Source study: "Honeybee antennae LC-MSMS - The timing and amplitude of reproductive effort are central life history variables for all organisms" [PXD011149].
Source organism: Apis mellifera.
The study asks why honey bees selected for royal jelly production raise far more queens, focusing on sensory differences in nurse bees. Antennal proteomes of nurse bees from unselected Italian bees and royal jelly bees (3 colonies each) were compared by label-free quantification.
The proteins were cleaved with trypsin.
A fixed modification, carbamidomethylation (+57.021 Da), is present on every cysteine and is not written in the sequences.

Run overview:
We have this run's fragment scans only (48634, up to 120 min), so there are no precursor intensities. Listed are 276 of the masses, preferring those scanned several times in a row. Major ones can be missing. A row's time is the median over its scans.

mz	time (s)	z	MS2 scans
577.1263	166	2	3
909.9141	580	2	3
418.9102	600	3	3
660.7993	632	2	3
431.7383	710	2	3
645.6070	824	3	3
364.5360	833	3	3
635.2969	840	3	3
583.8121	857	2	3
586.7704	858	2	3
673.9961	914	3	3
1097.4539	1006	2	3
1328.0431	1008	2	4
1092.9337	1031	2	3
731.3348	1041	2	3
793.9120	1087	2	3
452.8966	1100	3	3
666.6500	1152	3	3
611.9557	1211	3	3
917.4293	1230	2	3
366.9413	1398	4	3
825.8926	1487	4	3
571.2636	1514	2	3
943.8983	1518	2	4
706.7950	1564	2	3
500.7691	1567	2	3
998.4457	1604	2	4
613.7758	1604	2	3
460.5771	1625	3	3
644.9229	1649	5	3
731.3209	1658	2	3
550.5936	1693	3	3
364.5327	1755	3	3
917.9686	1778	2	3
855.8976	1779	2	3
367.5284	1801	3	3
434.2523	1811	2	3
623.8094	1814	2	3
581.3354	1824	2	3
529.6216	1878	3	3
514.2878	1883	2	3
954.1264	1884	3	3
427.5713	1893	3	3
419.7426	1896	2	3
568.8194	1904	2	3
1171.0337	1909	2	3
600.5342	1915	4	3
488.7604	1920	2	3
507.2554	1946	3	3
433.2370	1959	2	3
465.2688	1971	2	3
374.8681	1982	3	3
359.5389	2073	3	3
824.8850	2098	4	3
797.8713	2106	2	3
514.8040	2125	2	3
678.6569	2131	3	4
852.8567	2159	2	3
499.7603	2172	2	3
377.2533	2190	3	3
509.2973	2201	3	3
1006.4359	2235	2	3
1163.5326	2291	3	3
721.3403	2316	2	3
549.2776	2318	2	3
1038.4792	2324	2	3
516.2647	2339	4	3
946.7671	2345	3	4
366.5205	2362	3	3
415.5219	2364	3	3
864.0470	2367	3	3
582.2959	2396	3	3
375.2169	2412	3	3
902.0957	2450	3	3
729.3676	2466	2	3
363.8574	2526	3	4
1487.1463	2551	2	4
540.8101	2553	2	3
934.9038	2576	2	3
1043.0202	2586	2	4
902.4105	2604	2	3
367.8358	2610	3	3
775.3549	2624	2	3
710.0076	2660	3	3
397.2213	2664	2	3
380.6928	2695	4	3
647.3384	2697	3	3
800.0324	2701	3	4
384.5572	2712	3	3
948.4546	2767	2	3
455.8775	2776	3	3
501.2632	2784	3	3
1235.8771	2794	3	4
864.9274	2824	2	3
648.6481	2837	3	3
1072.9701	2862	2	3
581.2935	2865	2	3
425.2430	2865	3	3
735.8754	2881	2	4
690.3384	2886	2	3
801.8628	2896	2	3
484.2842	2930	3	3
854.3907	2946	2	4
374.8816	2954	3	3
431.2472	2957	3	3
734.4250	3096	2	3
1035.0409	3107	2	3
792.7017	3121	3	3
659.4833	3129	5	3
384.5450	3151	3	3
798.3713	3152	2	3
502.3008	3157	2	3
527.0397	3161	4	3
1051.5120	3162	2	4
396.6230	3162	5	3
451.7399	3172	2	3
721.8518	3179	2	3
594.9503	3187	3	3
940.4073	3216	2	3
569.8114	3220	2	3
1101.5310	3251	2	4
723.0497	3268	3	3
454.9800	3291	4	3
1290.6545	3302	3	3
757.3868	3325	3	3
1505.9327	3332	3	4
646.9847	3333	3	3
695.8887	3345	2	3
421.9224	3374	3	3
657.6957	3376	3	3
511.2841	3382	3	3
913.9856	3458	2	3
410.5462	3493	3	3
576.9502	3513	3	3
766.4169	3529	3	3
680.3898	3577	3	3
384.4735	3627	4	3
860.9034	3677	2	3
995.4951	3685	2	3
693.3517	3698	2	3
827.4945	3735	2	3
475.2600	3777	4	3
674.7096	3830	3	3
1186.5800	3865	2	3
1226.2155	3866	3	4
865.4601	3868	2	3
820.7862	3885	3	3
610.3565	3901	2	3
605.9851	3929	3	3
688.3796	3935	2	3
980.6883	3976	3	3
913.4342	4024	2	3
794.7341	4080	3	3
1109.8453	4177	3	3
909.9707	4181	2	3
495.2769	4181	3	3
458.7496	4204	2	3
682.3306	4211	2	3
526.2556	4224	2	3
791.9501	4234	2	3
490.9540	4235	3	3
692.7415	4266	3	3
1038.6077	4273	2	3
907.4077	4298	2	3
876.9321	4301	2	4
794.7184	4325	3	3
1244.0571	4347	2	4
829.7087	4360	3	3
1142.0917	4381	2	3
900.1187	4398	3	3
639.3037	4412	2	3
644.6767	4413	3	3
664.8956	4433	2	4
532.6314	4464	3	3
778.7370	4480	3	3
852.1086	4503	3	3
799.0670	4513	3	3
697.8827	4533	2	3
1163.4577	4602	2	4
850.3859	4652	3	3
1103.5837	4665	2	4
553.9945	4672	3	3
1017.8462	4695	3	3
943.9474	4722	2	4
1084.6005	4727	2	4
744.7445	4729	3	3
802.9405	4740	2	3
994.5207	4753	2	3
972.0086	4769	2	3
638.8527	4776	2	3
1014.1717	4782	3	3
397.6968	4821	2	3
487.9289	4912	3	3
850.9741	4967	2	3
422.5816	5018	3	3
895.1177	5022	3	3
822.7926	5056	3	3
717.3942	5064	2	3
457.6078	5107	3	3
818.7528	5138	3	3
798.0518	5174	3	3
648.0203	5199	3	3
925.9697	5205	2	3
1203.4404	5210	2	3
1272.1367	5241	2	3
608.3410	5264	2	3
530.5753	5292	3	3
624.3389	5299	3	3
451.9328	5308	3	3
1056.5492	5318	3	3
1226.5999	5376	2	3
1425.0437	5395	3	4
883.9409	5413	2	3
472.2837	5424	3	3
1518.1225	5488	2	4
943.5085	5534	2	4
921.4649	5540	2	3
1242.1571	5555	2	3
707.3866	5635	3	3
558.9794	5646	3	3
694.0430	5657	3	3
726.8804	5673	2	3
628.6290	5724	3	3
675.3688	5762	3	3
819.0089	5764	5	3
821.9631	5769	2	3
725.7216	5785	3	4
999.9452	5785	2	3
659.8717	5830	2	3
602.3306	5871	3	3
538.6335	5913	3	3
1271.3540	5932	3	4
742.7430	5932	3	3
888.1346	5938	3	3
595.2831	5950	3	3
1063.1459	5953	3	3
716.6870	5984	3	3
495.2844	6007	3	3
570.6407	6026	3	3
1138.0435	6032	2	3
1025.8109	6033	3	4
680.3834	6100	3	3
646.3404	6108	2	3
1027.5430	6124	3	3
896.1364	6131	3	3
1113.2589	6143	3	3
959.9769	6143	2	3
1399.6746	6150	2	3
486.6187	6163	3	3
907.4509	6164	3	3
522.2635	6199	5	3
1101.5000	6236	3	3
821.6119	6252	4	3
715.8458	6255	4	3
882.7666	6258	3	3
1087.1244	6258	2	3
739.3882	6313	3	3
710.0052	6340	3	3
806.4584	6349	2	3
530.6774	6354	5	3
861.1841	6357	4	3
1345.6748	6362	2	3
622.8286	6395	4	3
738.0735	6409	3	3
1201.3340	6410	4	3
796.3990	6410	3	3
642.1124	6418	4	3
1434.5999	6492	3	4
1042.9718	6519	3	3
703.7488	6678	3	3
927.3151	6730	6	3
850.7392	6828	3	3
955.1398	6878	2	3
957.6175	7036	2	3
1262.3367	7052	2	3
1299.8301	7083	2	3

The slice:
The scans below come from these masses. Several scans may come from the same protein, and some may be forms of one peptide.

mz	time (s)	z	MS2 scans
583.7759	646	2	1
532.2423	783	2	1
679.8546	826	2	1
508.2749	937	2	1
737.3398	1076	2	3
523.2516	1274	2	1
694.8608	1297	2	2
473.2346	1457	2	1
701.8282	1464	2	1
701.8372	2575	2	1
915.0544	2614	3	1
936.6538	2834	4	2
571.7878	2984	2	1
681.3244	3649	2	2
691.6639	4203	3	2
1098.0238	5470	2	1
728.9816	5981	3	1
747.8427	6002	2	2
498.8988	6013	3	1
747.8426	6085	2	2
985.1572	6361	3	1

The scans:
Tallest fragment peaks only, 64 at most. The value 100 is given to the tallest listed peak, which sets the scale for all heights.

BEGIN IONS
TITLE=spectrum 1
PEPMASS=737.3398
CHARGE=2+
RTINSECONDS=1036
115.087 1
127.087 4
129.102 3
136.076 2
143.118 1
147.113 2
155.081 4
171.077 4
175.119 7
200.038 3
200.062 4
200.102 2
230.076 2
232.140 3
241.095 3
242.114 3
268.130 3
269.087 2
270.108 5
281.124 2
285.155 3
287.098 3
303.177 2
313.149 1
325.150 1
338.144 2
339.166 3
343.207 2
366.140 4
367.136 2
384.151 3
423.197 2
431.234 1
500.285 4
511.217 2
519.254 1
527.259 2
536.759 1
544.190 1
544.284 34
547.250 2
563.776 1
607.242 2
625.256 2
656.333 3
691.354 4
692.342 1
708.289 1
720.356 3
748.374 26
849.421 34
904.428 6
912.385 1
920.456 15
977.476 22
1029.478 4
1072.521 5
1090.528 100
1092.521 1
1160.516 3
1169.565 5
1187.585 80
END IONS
Hits: unknown

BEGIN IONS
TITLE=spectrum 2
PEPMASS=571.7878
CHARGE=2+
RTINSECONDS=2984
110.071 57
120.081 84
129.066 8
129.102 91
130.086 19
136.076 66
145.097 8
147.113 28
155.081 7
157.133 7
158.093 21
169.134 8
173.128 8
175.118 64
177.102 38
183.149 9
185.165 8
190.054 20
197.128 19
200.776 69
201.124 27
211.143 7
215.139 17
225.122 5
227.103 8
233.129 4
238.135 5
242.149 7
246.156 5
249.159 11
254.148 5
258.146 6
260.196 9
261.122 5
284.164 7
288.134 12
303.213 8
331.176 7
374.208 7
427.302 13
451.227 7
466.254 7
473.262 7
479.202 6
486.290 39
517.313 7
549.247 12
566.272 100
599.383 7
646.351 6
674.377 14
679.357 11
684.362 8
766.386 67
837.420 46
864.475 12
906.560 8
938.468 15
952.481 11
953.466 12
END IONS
Hits:
#1 GFTASIPYMR: almost certain, 99%
What each peak is:
120.08  imm F
136.08  imm Y
158.09  y1-17
173.13  int SI-28
175.12  y1
177.10  a2
183.15  int IP-28
201.12  int SI
211.14  int IP
233.13  int PY-28
261.12  int PY
288.13  b3-18
374.21  int IPY
549.25  y4-17
566.27  y4
679.36  y5
766.39  y6
837.42  b8
938.47  y8

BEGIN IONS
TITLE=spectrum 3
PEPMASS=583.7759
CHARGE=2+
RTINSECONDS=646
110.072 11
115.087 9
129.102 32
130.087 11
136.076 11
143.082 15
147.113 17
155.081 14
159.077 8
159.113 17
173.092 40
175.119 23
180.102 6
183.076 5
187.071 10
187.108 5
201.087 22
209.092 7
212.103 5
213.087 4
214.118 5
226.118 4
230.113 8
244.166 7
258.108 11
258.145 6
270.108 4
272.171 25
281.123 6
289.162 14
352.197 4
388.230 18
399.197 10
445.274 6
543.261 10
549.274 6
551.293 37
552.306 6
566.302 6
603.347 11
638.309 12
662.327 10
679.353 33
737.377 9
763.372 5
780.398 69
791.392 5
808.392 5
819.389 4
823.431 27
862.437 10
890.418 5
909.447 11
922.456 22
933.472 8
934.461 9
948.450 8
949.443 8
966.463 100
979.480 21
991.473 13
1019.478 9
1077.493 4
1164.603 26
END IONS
Hits:
#1 AEGETQYVNR: almost certain, 99%
What each peak is:
136.08  imm Y
159.08  int EG-28
173.09  a2
175.12  y1
183.08  b2-18
187.07  int EG
201.09  b2
214.12  int VN
230.11  a3
258.11  b3
289.16  y2
388.23  y3
551.29  y4
662.33  y5-17
679.35  y5
763.37  y6-17
780.40  y6
909.45  y7
948.45  y8-18
949.44  y8-17
966.46  y8
1077.49  y9-18

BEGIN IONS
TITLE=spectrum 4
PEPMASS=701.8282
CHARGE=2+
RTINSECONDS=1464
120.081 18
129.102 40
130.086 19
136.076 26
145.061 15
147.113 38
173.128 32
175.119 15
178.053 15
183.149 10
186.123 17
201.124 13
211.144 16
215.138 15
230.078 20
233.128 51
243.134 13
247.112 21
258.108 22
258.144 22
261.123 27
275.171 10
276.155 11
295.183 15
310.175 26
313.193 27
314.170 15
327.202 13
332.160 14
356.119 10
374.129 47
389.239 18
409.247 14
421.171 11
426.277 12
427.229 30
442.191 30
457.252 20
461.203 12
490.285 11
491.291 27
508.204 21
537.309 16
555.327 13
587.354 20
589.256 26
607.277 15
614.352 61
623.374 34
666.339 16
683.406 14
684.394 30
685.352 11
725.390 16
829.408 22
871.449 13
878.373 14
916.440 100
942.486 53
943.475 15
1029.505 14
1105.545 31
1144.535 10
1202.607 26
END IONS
Hits:
#1 SGNDISYEQVYK: almost certain, 99%
What each peak is:
129.10  y1-18
130.09  y1-17
136.08  imm Y
145.06  b2
147.11  y1
310.18  y2
356.12  b4-18
374.13  b4
409.25  y3
421.17  int YEQ
508.20  int SYEQ
537.31  y4
666.34  y5
829.41  y6
916.44  y7
1144.54  y9

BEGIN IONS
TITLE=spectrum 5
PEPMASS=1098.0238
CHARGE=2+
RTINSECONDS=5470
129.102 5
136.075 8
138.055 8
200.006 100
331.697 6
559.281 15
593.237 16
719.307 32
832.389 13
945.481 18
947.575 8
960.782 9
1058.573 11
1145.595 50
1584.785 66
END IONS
Hits:
#1 EFGNYPDNISLLLCPEGTR: highly likely, 90%
What each peak is:
136.08  imm Y
559.28  y5
593.24  b5-18
719.31  y6
832.39  y7
945.48  y8
1058.57  y9
1145.60  y10
1584.79  y14

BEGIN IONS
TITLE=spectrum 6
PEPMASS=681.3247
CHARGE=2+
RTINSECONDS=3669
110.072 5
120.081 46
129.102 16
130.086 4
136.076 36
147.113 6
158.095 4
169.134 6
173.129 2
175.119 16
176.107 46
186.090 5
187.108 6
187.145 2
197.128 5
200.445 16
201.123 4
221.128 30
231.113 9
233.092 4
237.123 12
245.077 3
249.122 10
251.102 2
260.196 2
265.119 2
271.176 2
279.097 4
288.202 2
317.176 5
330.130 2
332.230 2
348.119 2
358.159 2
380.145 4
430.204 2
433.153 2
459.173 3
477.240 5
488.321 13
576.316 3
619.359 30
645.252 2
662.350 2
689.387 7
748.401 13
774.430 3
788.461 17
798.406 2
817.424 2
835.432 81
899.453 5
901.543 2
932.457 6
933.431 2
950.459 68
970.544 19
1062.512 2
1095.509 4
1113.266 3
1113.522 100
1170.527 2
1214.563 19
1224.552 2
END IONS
Hits:
#1 FTYDSEMSLLR: almost certain, 99%
What each peak is:
120.08  imm F
136.08  imm Y
173.13  int SL-28
175.12  y1
201.12  int SL
221.13  a2
231.11  b2-18
237.12  int TY-28
249.12  b2
251.10  int YD-28
265.12  int TY
271.18  y2-17
279.10  int YD
288.20  y2
348.12  int SEM
380.15  int TYD
488.32  y4
619.36  y5
748.40  y6
817.42  y7-18
835.43  y7
932.46  y8-18
933.43  y8-17
950.46  y8
1095.51  y9-18
1113.52  y9
1214.56  y10

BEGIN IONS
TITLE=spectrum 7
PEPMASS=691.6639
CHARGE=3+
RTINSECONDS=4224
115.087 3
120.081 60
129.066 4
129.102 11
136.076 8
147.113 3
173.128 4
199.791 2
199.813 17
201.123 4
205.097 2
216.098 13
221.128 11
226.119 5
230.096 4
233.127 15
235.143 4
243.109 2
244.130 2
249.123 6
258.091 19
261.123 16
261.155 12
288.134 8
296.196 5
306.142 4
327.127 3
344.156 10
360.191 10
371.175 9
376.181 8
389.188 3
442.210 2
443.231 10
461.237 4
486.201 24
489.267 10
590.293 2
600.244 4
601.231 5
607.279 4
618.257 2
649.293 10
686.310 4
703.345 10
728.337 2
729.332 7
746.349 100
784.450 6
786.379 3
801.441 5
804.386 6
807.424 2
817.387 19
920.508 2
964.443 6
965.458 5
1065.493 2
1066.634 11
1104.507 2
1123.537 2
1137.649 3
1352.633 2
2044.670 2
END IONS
Hits:
#1 TNQPYVTFGTFAPCIDNK: almost certain, 99%
What each peak is:
120.08  imm F
129.10  y1-18
136.08  imm Y
147.11  y1
173.13  int VT-28
201.12  int VT
205.10  int FG
216.10  b2
221.13  int TF-28
226.12  int QP
230.10  int PC-28
233.13  int PY-28
243.11  int NQ
244.13  y2-17
249.12  int TF
258.09  int PC
261.12  int PY
261.16  y2
288.13  int TFG-18
306.14  int TFG
327.13  b3-17
344.16  b3
360.19  int PYV
371.18  int PCI
376.18  y3
442.21  int APCI
461.24  int PYVT
486.20  int PCID
489.27  y4
600.24  int PCIDN
649.29  y5
686.31  b6-17
703.35  b6
728.34  y6-18
729.33  y6-17
746.35  y6
786.38  b7-18
804.39  b7
817.39  y7
964.44  y8
1065.49  y9
1104.51  y10-18
1352.63  y12-18

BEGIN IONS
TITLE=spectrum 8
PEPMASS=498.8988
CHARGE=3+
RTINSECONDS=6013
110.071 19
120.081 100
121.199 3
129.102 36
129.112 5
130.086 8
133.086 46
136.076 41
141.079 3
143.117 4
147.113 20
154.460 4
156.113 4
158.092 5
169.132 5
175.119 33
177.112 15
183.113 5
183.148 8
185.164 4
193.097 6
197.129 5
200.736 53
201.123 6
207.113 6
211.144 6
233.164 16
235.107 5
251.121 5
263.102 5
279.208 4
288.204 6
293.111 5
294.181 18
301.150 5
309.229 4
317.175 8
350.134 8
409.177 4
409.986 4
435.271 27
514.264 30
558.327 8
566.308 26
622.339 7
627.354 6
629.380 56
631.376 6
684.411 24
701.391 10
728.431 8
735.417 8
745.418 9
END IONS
Hits:
#1 YADFMSDVMFLR: almost certain, 98%
What each peak is:
120.08  imm F
129.11  imm R
136.08  imm Y
158.09  y1-17
175.12  y1
207.11  a2
235.11  b2
288.20  y2
350.13  b3
435.27  y3
566.31  y4

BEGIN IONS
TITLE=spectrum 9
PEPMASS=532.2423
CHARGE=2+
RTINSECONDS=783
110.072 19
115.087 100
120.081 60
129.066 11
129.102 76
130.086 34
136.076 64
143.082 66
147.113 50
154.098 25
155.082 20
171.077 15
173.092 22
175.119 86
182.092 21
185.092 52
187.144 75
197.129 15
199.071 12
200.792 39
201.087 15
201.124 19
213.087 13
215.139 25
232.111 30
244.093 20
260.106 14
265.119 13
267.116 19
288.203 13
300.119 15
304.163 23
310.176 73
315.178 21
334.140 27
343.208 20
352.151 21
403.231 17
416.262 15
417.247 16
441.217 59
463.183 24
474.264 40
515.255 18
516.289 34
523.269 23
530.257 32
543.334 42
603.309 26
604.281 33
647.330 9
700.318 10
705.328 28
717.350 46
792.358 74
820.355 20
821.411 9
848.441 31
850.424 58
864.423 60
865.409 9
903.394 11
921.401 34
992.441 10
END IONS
Hits:
#1 AAESTYMYK: almost certain, 99%
What each peak is:
115.09  a2
129.10  y1-18
130.09  y1-17
136.08  imm Y
143.08  b2
147.11  y1
310.18  y2
334.14  int STY-18
352.15  int STY
441.22  y3
604.28  y4
705.33  y5
792.36  y6
903.39  y7-18
921.40  y7
992.44  y8

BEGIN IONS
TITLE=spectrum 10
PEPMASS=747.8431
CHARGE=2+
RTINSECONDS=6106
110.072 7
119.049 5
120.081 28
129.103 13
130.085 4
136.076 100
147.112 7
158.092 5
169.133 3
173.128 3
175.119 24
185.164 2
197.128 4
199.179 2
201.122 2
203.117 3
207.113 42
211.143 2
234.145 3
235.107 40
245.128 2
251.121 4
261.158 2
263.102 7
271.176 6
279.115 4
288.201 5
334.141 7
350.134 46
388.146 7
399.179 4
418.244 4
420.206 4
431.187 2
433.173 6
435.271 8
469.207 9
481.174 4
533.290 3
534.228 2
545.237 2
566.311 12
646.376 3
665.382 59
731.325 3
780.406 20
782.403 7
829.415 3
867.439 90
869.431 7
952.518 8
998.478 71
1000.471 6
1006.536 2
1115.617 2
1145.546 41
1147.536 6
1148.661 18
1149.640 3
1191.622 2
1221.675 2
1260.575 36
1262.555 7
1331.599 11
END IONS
Same neutral mass as scan 8, in a different charge state, but 2 min later. Shared peaks include that scan's b2, b3, y1, y2, y3 and y4.
Hits:
#1 YADFMSDVMFLR: almost certain, 99%
What each peak is:
120.08  imm F
136.08  imm Y
158.09  y1-17
175.12  y1
207.11  a2
235.11  b2
251.12  int FM-28
261.16  int FL
263.10  int DF
271.18  y2-17
279.12  int FM
288.20  y2
334.14  int ADF
350.13  b3
418.24  y3-17
433.17  int MSDV
435.27  y3
481.17  int DFMS
566.31  y4
665.38  y5
780.41  y6
867.44  y7
998.48  y8
1145.55  y9
1260.58  y10
1331.60  y11

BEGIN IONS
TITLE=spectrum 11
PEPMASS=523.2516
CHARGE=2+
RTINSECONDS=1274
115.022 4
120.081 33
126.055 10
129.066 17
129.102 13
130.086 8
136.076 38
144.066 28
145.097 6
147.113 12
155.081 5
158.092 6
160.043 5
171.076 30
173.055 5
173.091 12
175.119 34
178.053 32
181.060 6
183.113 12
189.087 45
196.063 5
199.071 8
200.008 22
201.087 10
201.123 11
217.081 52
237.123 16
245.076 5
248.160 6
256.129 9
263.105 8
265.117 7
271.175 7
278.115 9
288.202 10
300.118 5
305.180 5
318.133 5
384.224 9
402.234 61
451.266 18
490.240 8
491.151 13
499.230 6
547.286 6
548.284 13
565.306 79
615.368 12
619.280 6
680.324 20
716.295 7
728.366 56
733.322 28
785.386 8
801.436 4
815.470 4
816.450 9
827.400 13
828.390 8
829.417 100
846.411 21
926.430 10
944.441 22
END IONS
Hits:
#1 TDTYNYLR: almost certain, 99%
What each peak is:
136.08  imm Y
158.09  y1-17
175.12  y1
189.09  a2
199.07  b2-18
217.08  b2
237.12  int TY-28
265.12  int TY
271.18  y2-17
278.12  int YN
288.20  y2
300.12  b3-18
318.13  b3
451.27  y3
548.28  y4-17
565.31  y4
728.37  y5
829.42  y6
926.43  y7-18
944.44  y7
Likely co-fragmented peptide: AEINEWER (2+), giving b2 201.09, y3 490.24, y4 619.28, y5 733.32, y6 846.41

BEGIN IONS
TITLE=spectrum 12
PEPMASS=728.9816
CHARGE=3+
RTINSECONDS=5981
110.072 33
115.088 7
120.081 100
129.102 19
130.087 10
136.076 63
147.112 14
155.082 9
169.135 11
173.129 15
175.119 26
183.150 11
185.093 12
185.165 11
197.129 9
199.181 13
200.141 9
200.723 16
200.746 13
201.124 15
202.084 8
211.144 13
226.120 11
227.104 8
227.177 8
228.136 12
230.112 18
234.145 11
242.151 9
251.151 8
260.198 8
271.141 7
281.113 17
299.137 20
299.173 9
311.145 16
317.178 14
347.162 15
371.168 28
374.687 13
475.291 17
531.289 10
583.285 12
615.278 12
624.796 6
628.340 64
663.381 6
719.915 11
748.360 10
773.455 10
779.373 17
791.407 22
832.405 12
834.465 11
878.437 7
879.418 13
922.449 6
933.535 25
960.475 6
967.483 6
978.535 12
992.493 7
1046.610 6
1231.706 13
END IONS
Hits: unidentified

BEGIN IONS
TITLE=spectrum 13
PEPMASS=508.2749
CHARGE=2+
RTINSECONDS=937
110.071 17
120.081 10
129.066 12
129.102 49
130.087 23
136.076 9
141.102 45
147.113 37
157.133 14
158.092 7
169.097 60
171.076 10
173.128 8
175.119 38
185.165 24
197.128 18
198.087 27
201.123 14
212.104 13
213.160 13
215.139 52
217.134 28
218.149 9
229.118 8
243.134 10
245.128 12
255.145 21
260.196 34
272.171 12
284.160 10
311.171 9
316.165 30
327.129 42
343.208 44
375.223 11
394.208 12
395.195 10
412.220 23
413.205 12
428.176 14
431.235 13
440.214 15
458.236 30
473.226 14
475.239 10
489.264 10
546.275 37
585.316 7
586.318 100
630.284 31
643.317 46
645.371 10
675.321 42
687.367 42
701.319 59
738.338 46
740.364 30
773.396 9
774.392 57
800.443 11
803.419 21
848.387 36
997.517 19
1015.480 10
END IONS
Hits:
#1 QSITPNDLK: almost certain, 99%
What each peak is:
129.10  y1-18
130.09  y1-17
147.11  y1
198.09  b2-18
260.20  y2
311.17  b3-18
327.13  int PND
375.22  y3
412.22  b4-18
413.21  b4-17
428.18  int TPND
440.21  int PNDL
489.26  y4
586.32  y5
687.37  y6
738.34  b7-18
800.44  y7

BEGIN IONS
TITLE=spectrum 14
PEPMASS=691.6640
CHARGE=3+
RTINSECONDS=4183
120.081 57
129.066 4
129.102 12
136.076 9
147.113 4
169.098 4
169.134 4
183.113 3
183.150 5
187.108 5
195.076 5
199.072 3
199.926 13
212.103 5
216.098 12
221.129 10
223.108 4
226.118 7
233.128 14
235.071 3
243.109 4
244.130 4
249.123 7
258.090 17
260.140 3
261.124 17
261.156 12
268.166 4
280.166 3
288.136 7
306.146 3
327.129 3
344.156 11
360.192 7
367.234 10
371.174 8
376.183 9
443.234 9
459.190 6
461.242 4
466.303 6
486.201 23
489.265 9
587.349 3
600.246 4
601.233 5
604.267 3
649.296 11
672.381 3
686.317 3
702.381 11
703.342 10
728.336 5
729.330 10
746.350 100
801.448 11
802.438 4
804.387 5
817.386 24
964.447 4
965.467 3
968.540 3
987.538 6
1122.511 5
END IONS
The same precursor as scan 7. Recurring here: scan 7's y1, y2, y3, y4, y5, y6, y7 and y8.
Hits:
#1 TNQPYVTFGTFAPCIDNK: almost certain, 99%
What each peak is:
120.08  imm F
129.10  y1-18
136.08  imm Y
147.11  y1
169.10  int AP
199.07  b2-17
216.10  b2
221.13  int TF-28
226.12  int QP
233.13  int PY-28
243.11  int NQ
244.13  y2-17
249.12  int TF
258.09  int PC
261.12  int PY
261.16  y2
288.14  int TFG-18
306.15  int TFG
327.13  b3-17
344.16  b3
360.19  int PYV
371.17  int PCI
376.18  y3
461.24  int PYVT
486.20  int PCID
489.27  y4
600.25  int PCIDN
604.27  b5
649.30  y5
686.32  b6-17
703.34  b6
728.34  y6-18
729.33  y6-17
746.35  y6
804.39  b7
817.39  y7
964.45  y8

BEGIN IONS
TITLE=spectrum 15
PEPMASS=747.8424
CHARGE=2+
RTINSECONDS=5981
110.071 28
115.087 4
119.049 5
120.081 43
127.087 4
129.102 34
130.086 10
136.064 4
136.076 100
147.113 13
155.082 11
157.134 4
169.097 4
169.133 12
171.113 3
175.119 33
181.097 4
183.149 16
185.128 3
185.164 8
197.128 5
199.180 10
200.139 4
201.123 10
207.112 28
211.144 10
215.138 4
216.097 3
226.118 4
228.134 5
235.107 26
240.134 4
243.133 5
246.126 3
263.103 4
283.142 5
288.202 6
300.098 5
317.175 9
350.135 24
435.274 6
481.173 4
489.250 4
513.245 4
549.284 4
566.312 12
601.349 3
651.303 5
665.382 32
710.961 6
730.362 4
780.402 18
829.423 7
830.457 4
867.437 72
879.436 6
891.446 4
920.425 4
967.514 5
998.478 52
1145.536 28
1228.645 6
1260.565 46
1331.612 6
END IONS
The same precursor as scan 10, but 2 min earlier. Recurring here: scan 10's y4, y5, y6, y7, y8, y9, y10 and y11.
Hits:
#1 YADFMSDVMFLR: almost certain, 99%
What each peak is:
120.08  imm F
136.08  imm Y
175.12  y1
207.11  a2
235.11  b2
263.10  int DF
288.20  y2
350.14  b3
435.27  y3
481.17  int DFMS
549.28  y4-17
566.31  y4
665.38  y5
780.40  y6
867.44  y7
998.48  y8
1145.54  y9
1260.57  y10
1331.61  y11

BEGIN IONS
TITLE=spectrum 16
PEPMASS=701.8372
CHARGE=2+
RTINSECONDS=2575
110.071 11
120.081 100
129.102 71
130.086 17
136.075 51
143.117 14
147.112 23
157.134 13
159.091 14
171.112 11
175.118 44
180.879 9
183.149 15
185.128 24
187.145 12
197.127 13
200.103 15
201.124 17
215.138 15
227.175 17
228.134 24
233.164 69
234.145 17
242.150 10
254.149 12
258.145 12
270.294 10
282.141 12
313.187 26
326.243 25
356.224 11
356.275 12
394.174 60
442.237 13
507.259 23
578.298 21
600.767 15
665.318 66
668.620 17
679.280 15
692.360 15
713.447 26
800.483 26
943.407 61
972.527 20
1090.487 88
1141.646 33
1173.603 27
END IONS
Hits:
#1 IAQFDYSALCSK: almost certain, 99%
What each peak is:
120.08  imm F
129.10  y1-18
130.09  y1-17
136.08  imm Y
147.11  y1
157.13  a2
185.13  b2
200.10  int AQ
234.15  y2
313.19  b3
394.17  y3
507.26  y4
578.30  y5
600.77  y10-18^2
1090.49  y9

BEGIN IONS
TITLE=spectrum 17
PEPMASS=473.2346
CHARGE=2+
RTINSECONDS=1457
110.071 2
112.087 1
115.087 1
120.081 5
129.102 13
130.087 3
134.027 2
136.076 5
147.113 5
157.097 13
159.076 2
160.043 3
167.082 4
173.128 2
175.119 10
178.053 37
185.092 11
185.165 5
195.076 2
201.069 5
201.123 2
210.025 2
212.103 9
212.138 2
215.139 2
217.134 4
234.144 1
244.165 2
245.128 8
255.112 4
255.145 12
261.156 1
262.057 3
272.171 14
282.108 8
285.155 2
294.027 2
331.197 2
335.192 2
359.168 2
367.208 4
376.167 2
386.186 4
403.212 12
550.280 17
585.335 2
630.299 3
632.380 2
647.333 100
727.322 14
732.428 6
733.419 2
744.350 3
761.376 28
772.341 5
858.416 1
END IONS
Hits:
#1 SPNPFMPR: almost certain, 99%
What each peak is:
112.09  imm R-17
120.08  imm F
157.10  a2
167.08  b2-18
175.12  y1
185.09  b2
212.10  int PN
217.13  int PF-28
245.13  int PF
255.15  y2-17
272.17  y2
282.11  b3-17
376.17  int PFM
386.19  y3-17
403.21  y3
550.28  y4
647.33  y5
744.35  y6-17
761.38  y6

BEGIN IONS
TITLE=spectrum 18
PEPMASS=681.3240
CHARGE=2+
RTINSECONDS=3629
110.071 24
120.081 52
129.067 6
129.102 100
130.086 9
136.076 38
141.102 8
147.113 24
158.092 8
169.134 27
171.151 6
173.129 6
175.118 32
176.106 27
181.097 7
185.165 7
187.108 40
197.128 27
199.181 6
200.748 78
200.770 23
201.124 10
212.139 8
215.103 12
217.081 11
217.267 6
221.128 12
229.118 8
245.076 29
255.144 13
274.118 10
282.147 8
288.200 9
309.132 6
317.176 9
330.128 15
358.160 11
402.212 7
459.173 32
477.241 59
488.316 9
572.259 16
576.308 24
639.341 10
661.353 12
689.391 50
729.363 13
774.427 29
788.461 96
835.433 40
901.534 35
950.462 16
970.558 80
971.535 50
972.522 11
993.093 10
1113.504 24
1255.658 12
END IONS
The same precursor as scan 6. The peaks in common include scan 6's y1, y2, y4, y7, y8 and y9.
Hits:
#1 FTYDSEMSLLR: almost certain, 99%
What each peak is:
120.08  imm F
136.08  imm Y
158.09  y1-17
175.12  y1
221.13  a2
288.20  y2
488.32  y4
835.43  y7
950.46  y8
1113.50  y9

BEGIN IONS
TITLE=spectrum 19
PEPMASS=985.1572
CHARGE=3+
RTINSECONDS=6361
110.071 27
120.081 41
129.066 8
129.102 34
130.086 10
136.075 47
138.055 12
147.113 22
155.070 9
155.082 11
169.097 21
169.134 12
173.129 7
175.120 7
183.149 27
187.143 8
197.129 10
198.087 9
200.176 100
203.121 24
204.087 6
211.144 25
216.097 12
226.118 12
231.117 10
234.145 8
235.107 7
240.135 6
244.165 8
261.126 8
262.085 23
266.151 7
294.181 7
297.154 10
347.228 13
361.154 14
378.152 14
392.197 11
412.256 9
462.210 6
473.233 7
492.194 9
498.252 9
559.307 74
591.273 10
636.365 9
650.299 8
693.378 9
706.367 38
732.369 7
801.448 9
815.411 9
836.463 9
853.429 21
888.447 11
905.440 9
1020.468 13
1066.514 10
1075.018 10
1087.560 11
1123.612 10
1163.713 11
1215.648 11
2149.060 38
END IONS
Hits:
#1 MVM[+15.9949]NVTLPGATHADELQYLFFPDLSK: highly likely, 90%
What each peak is:
110.07  imm H
120.08  imm F
129.07  int GA
129.10  y1-18
130.09  y1-17
136.08  imm Y
147.11  y1
155.08  int PG
183.15  int LP-28
203.12  a2
211.14  int LP
226.12  int PGA
231.12  b2
234.15  y2
262.09  int M[+15.9949]N
347.23  y3
361.15  int VM[+15.9949]N
378.15  b3
392.20  int FFP
492.19  b4
559.31  y5
706.37  y6
1066.51  y19-17^2
1075.02  y19^2
2149.06  y19

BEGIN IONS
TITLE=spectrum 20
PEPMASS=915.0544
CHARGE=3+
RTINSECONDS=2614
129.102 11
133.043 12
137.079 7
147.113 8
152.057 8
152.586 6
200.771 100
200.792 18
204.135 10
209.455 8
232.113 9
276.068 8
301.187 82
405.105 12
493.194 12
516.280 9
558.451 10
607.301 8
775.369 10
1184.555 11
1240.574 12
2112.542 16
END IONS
Hits:
#1 KATLCDICEDEDCEDLCVSQPGK as its M+1 isotope: about even, 60%
#2 another sequence or form: about even, 40%
What each peak is:
129.10  y1-18
133.04  imm C(cam)
147.11  y1
204.14  y2
301.19  b3
405.11  int CED
516.28  y5
775.37  y7

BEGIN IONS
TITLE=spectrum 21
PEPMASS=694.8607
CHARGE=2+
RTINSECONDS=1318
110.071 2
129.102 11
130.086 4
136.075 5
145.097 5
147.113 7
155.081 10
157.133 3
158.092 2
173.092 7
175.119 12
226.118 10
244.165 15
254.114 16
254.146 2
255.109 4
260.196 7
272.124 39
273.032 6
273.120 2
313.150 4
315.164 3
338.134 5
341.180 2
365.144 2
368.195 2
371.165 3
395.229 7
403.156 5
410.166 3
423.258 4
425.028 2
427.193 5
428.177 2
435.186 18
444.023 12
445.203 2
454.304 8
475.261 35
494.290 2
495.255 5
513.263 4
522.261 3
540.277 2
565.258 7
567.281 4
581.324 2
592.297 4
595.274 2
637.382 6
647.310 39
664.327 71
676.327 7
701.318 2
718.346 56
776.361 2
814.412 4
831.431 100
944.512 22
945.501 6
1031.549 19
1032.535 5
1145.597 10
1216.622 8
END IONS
Hits:
#1 ATANSILAGDSVNR: almost certain, 99%
What each peak is:
145.10  a2
155.08  b2-18
158.09  y1-17
173.09  b2
175.12  y1
226.12  b3-18
255.11  int ANS-18
273.12  int ANS
315.16  int NSI
427.19  b5-18
428.18  b5-17
445.20  b5
475.26  y4
540.28  b6-18
647.31  y6
701.32  y7-17
718.35  y7
814.41  y8-17
831.43  y8
944.51  y9
1031.55  y10
1145.60  y11
1216.62  y12

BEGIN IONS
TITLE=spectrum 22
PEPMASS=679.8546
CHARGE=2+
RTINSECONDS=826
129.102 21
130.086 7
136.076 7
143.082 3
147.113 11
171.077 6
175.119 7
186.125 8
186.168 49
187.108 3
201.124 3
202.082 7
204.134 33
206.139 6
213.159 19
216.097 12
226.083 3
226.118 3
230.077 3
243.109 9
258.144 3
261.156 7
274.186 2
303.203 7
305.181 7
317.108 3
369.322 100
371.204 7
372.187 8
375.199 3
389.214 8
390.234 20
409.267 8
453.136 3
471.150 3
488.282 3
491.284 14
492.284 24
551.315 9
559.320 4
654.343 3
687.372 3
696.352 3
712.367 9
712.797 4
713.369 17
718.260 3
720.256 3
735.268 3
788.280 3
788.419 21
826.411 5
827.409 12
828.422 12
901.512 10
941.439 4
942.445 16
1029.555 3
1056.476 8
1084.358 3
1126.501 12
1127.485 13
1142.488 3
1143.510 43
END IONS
Hits:
#1 NTNQLTQAVQNK: highly likely, 90%
What each peak is:
129.10  y1-18
130.09  y1-17
147.11  y1
216.10  b2
261.16  y2
371.20  y3-18
372.19  y3-17
389.21  y3
488.28  y4
559.32  y5
687.37  y6
788.42  y7
901.51  y8
1029.56  y9

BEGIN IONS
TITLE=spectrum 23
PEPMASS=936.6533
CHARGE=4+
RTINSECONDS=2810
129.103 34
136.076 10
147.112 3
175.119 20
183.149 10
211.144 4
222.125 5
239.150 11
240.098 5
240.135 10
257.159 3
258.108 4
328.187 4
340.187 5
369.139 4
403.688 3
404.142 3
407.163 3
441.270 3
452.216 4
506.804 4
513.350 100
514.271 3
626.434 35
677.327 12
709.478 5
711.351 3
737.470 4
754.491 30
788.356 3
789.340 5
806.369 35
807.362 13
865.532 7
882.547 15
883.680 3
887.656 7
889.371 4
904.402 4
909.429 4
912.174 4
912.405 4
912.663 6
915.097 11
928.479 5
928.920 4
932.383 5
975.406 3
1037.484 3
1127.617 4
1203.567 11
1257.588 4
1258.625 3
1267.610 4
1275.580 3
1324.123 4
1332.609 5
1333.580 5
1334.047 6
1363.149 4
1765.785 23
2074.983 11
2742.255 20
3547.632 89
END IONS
Hits: no reliable match

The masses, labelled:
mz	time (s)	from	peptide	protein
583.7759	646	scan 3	AEGETQYVNR	TEP1-F (A0A7M7L3Z3)
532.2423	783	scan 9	AAESTYMYK	Carboxylic ester hydrolase (A0A7M7R6Z5)
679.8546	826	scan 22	NTNQLTQAVQNK	TEP1-F (A0A7M7L3Z3)
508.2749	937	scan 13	QSITPNDLK	Carboxylic ester hydrolase (A0A7M7R6Z5)
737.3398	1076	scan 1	no label	-
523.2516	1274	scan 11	TDTYNYLR	Carboxylic ester hydrolase (A0A7M7R6Z5)
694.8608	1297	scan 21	ATANSILAGDSVNR	TEP1-F (A0A7M7L3Z3)
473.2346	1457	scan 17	SPNPFMPR	Carboxylic ester hydrolase (A0A7M7R6Z5)
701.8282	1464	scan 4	SGNDISYEQVYK	TEP1-F (A0A7M7L3Z3)
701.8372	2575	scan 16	IAQFDYSALCSK	ATPase family AAA domain-containing protein 3A homolog (A0A7M7GJ41)
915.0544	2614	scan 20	KATLCDICEDEDCEDLCVSQPGK as its M+1 isotope (uncertain)	TEP1-F (A0A7M7L3Z3), if the peptide is right
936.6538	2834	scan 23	no label	-
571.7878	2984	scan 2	GFTASIPYMR	1-acyl-sn-glycerol-3-phosphate acyltransferase gamma (A0A7M7L6Q7)
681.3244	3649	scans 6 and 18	FTYDSEMSLLR	Carboxylic ester hydrolase (A0A7M7R6Z5)
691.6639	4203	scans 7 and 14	TNQPYVTFGTFAPCIDNK	Carboxylic ester hydrolase (A0A7M7R6Z5)
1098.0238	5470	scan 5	EFGNYPDNISLLLCPEGTR	1-acyl-sn-glycerol-3-phosphate acyltransferase gamma (A0A7M7L6Q7)
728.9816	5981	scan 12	no label	-
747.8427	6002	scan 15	YADFMSDVMFLR	Carboxylic ester hydrolase (A0A7M7R6Z5)
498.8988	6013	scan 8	YADFMSDVMFLR	Carboxylic ester hydrolase (A0A7M7R6Z5)
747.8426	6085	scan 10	YADFMSDVMFLR	Carboxylic ester hydrolase (A0A7M7R6Z5)
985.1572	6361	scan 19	MVM[+15.9949]NVTLPGATHADELQYLFFPDLSK	Carboxylic ester hydrolase (A0A7M7R6Z5)

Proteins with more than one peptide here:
- Scans 2 and 5: 2 peptides of 1-acyl-sn-glycerol-3-phosphate acyltransferase gamma (LOC552566, A0A7M7L6Q7). These scans cover residues 181-199 and 230-239 of its 402 residues.
- Scans 3, 4, 21 and 22: 4 peptides of TEP1-F (LOC726883, A0A7M7L3Z3). These scans cover residues 581-592, 857-870, 876-885 and 962-973 of its 1480 residues. Scan 20 may belong here too.
- Scans 6, 7, 8, 9, 10, 11, 13, 14, 15, 17, 18 and 19: 8 peptides of Carboxylic ester hydrolase (LOC409171, A0A7M7R6Z5). These scans cover residues 272-297, 359-367, 384-395, 408-453 and 505-512 of its 538 residues.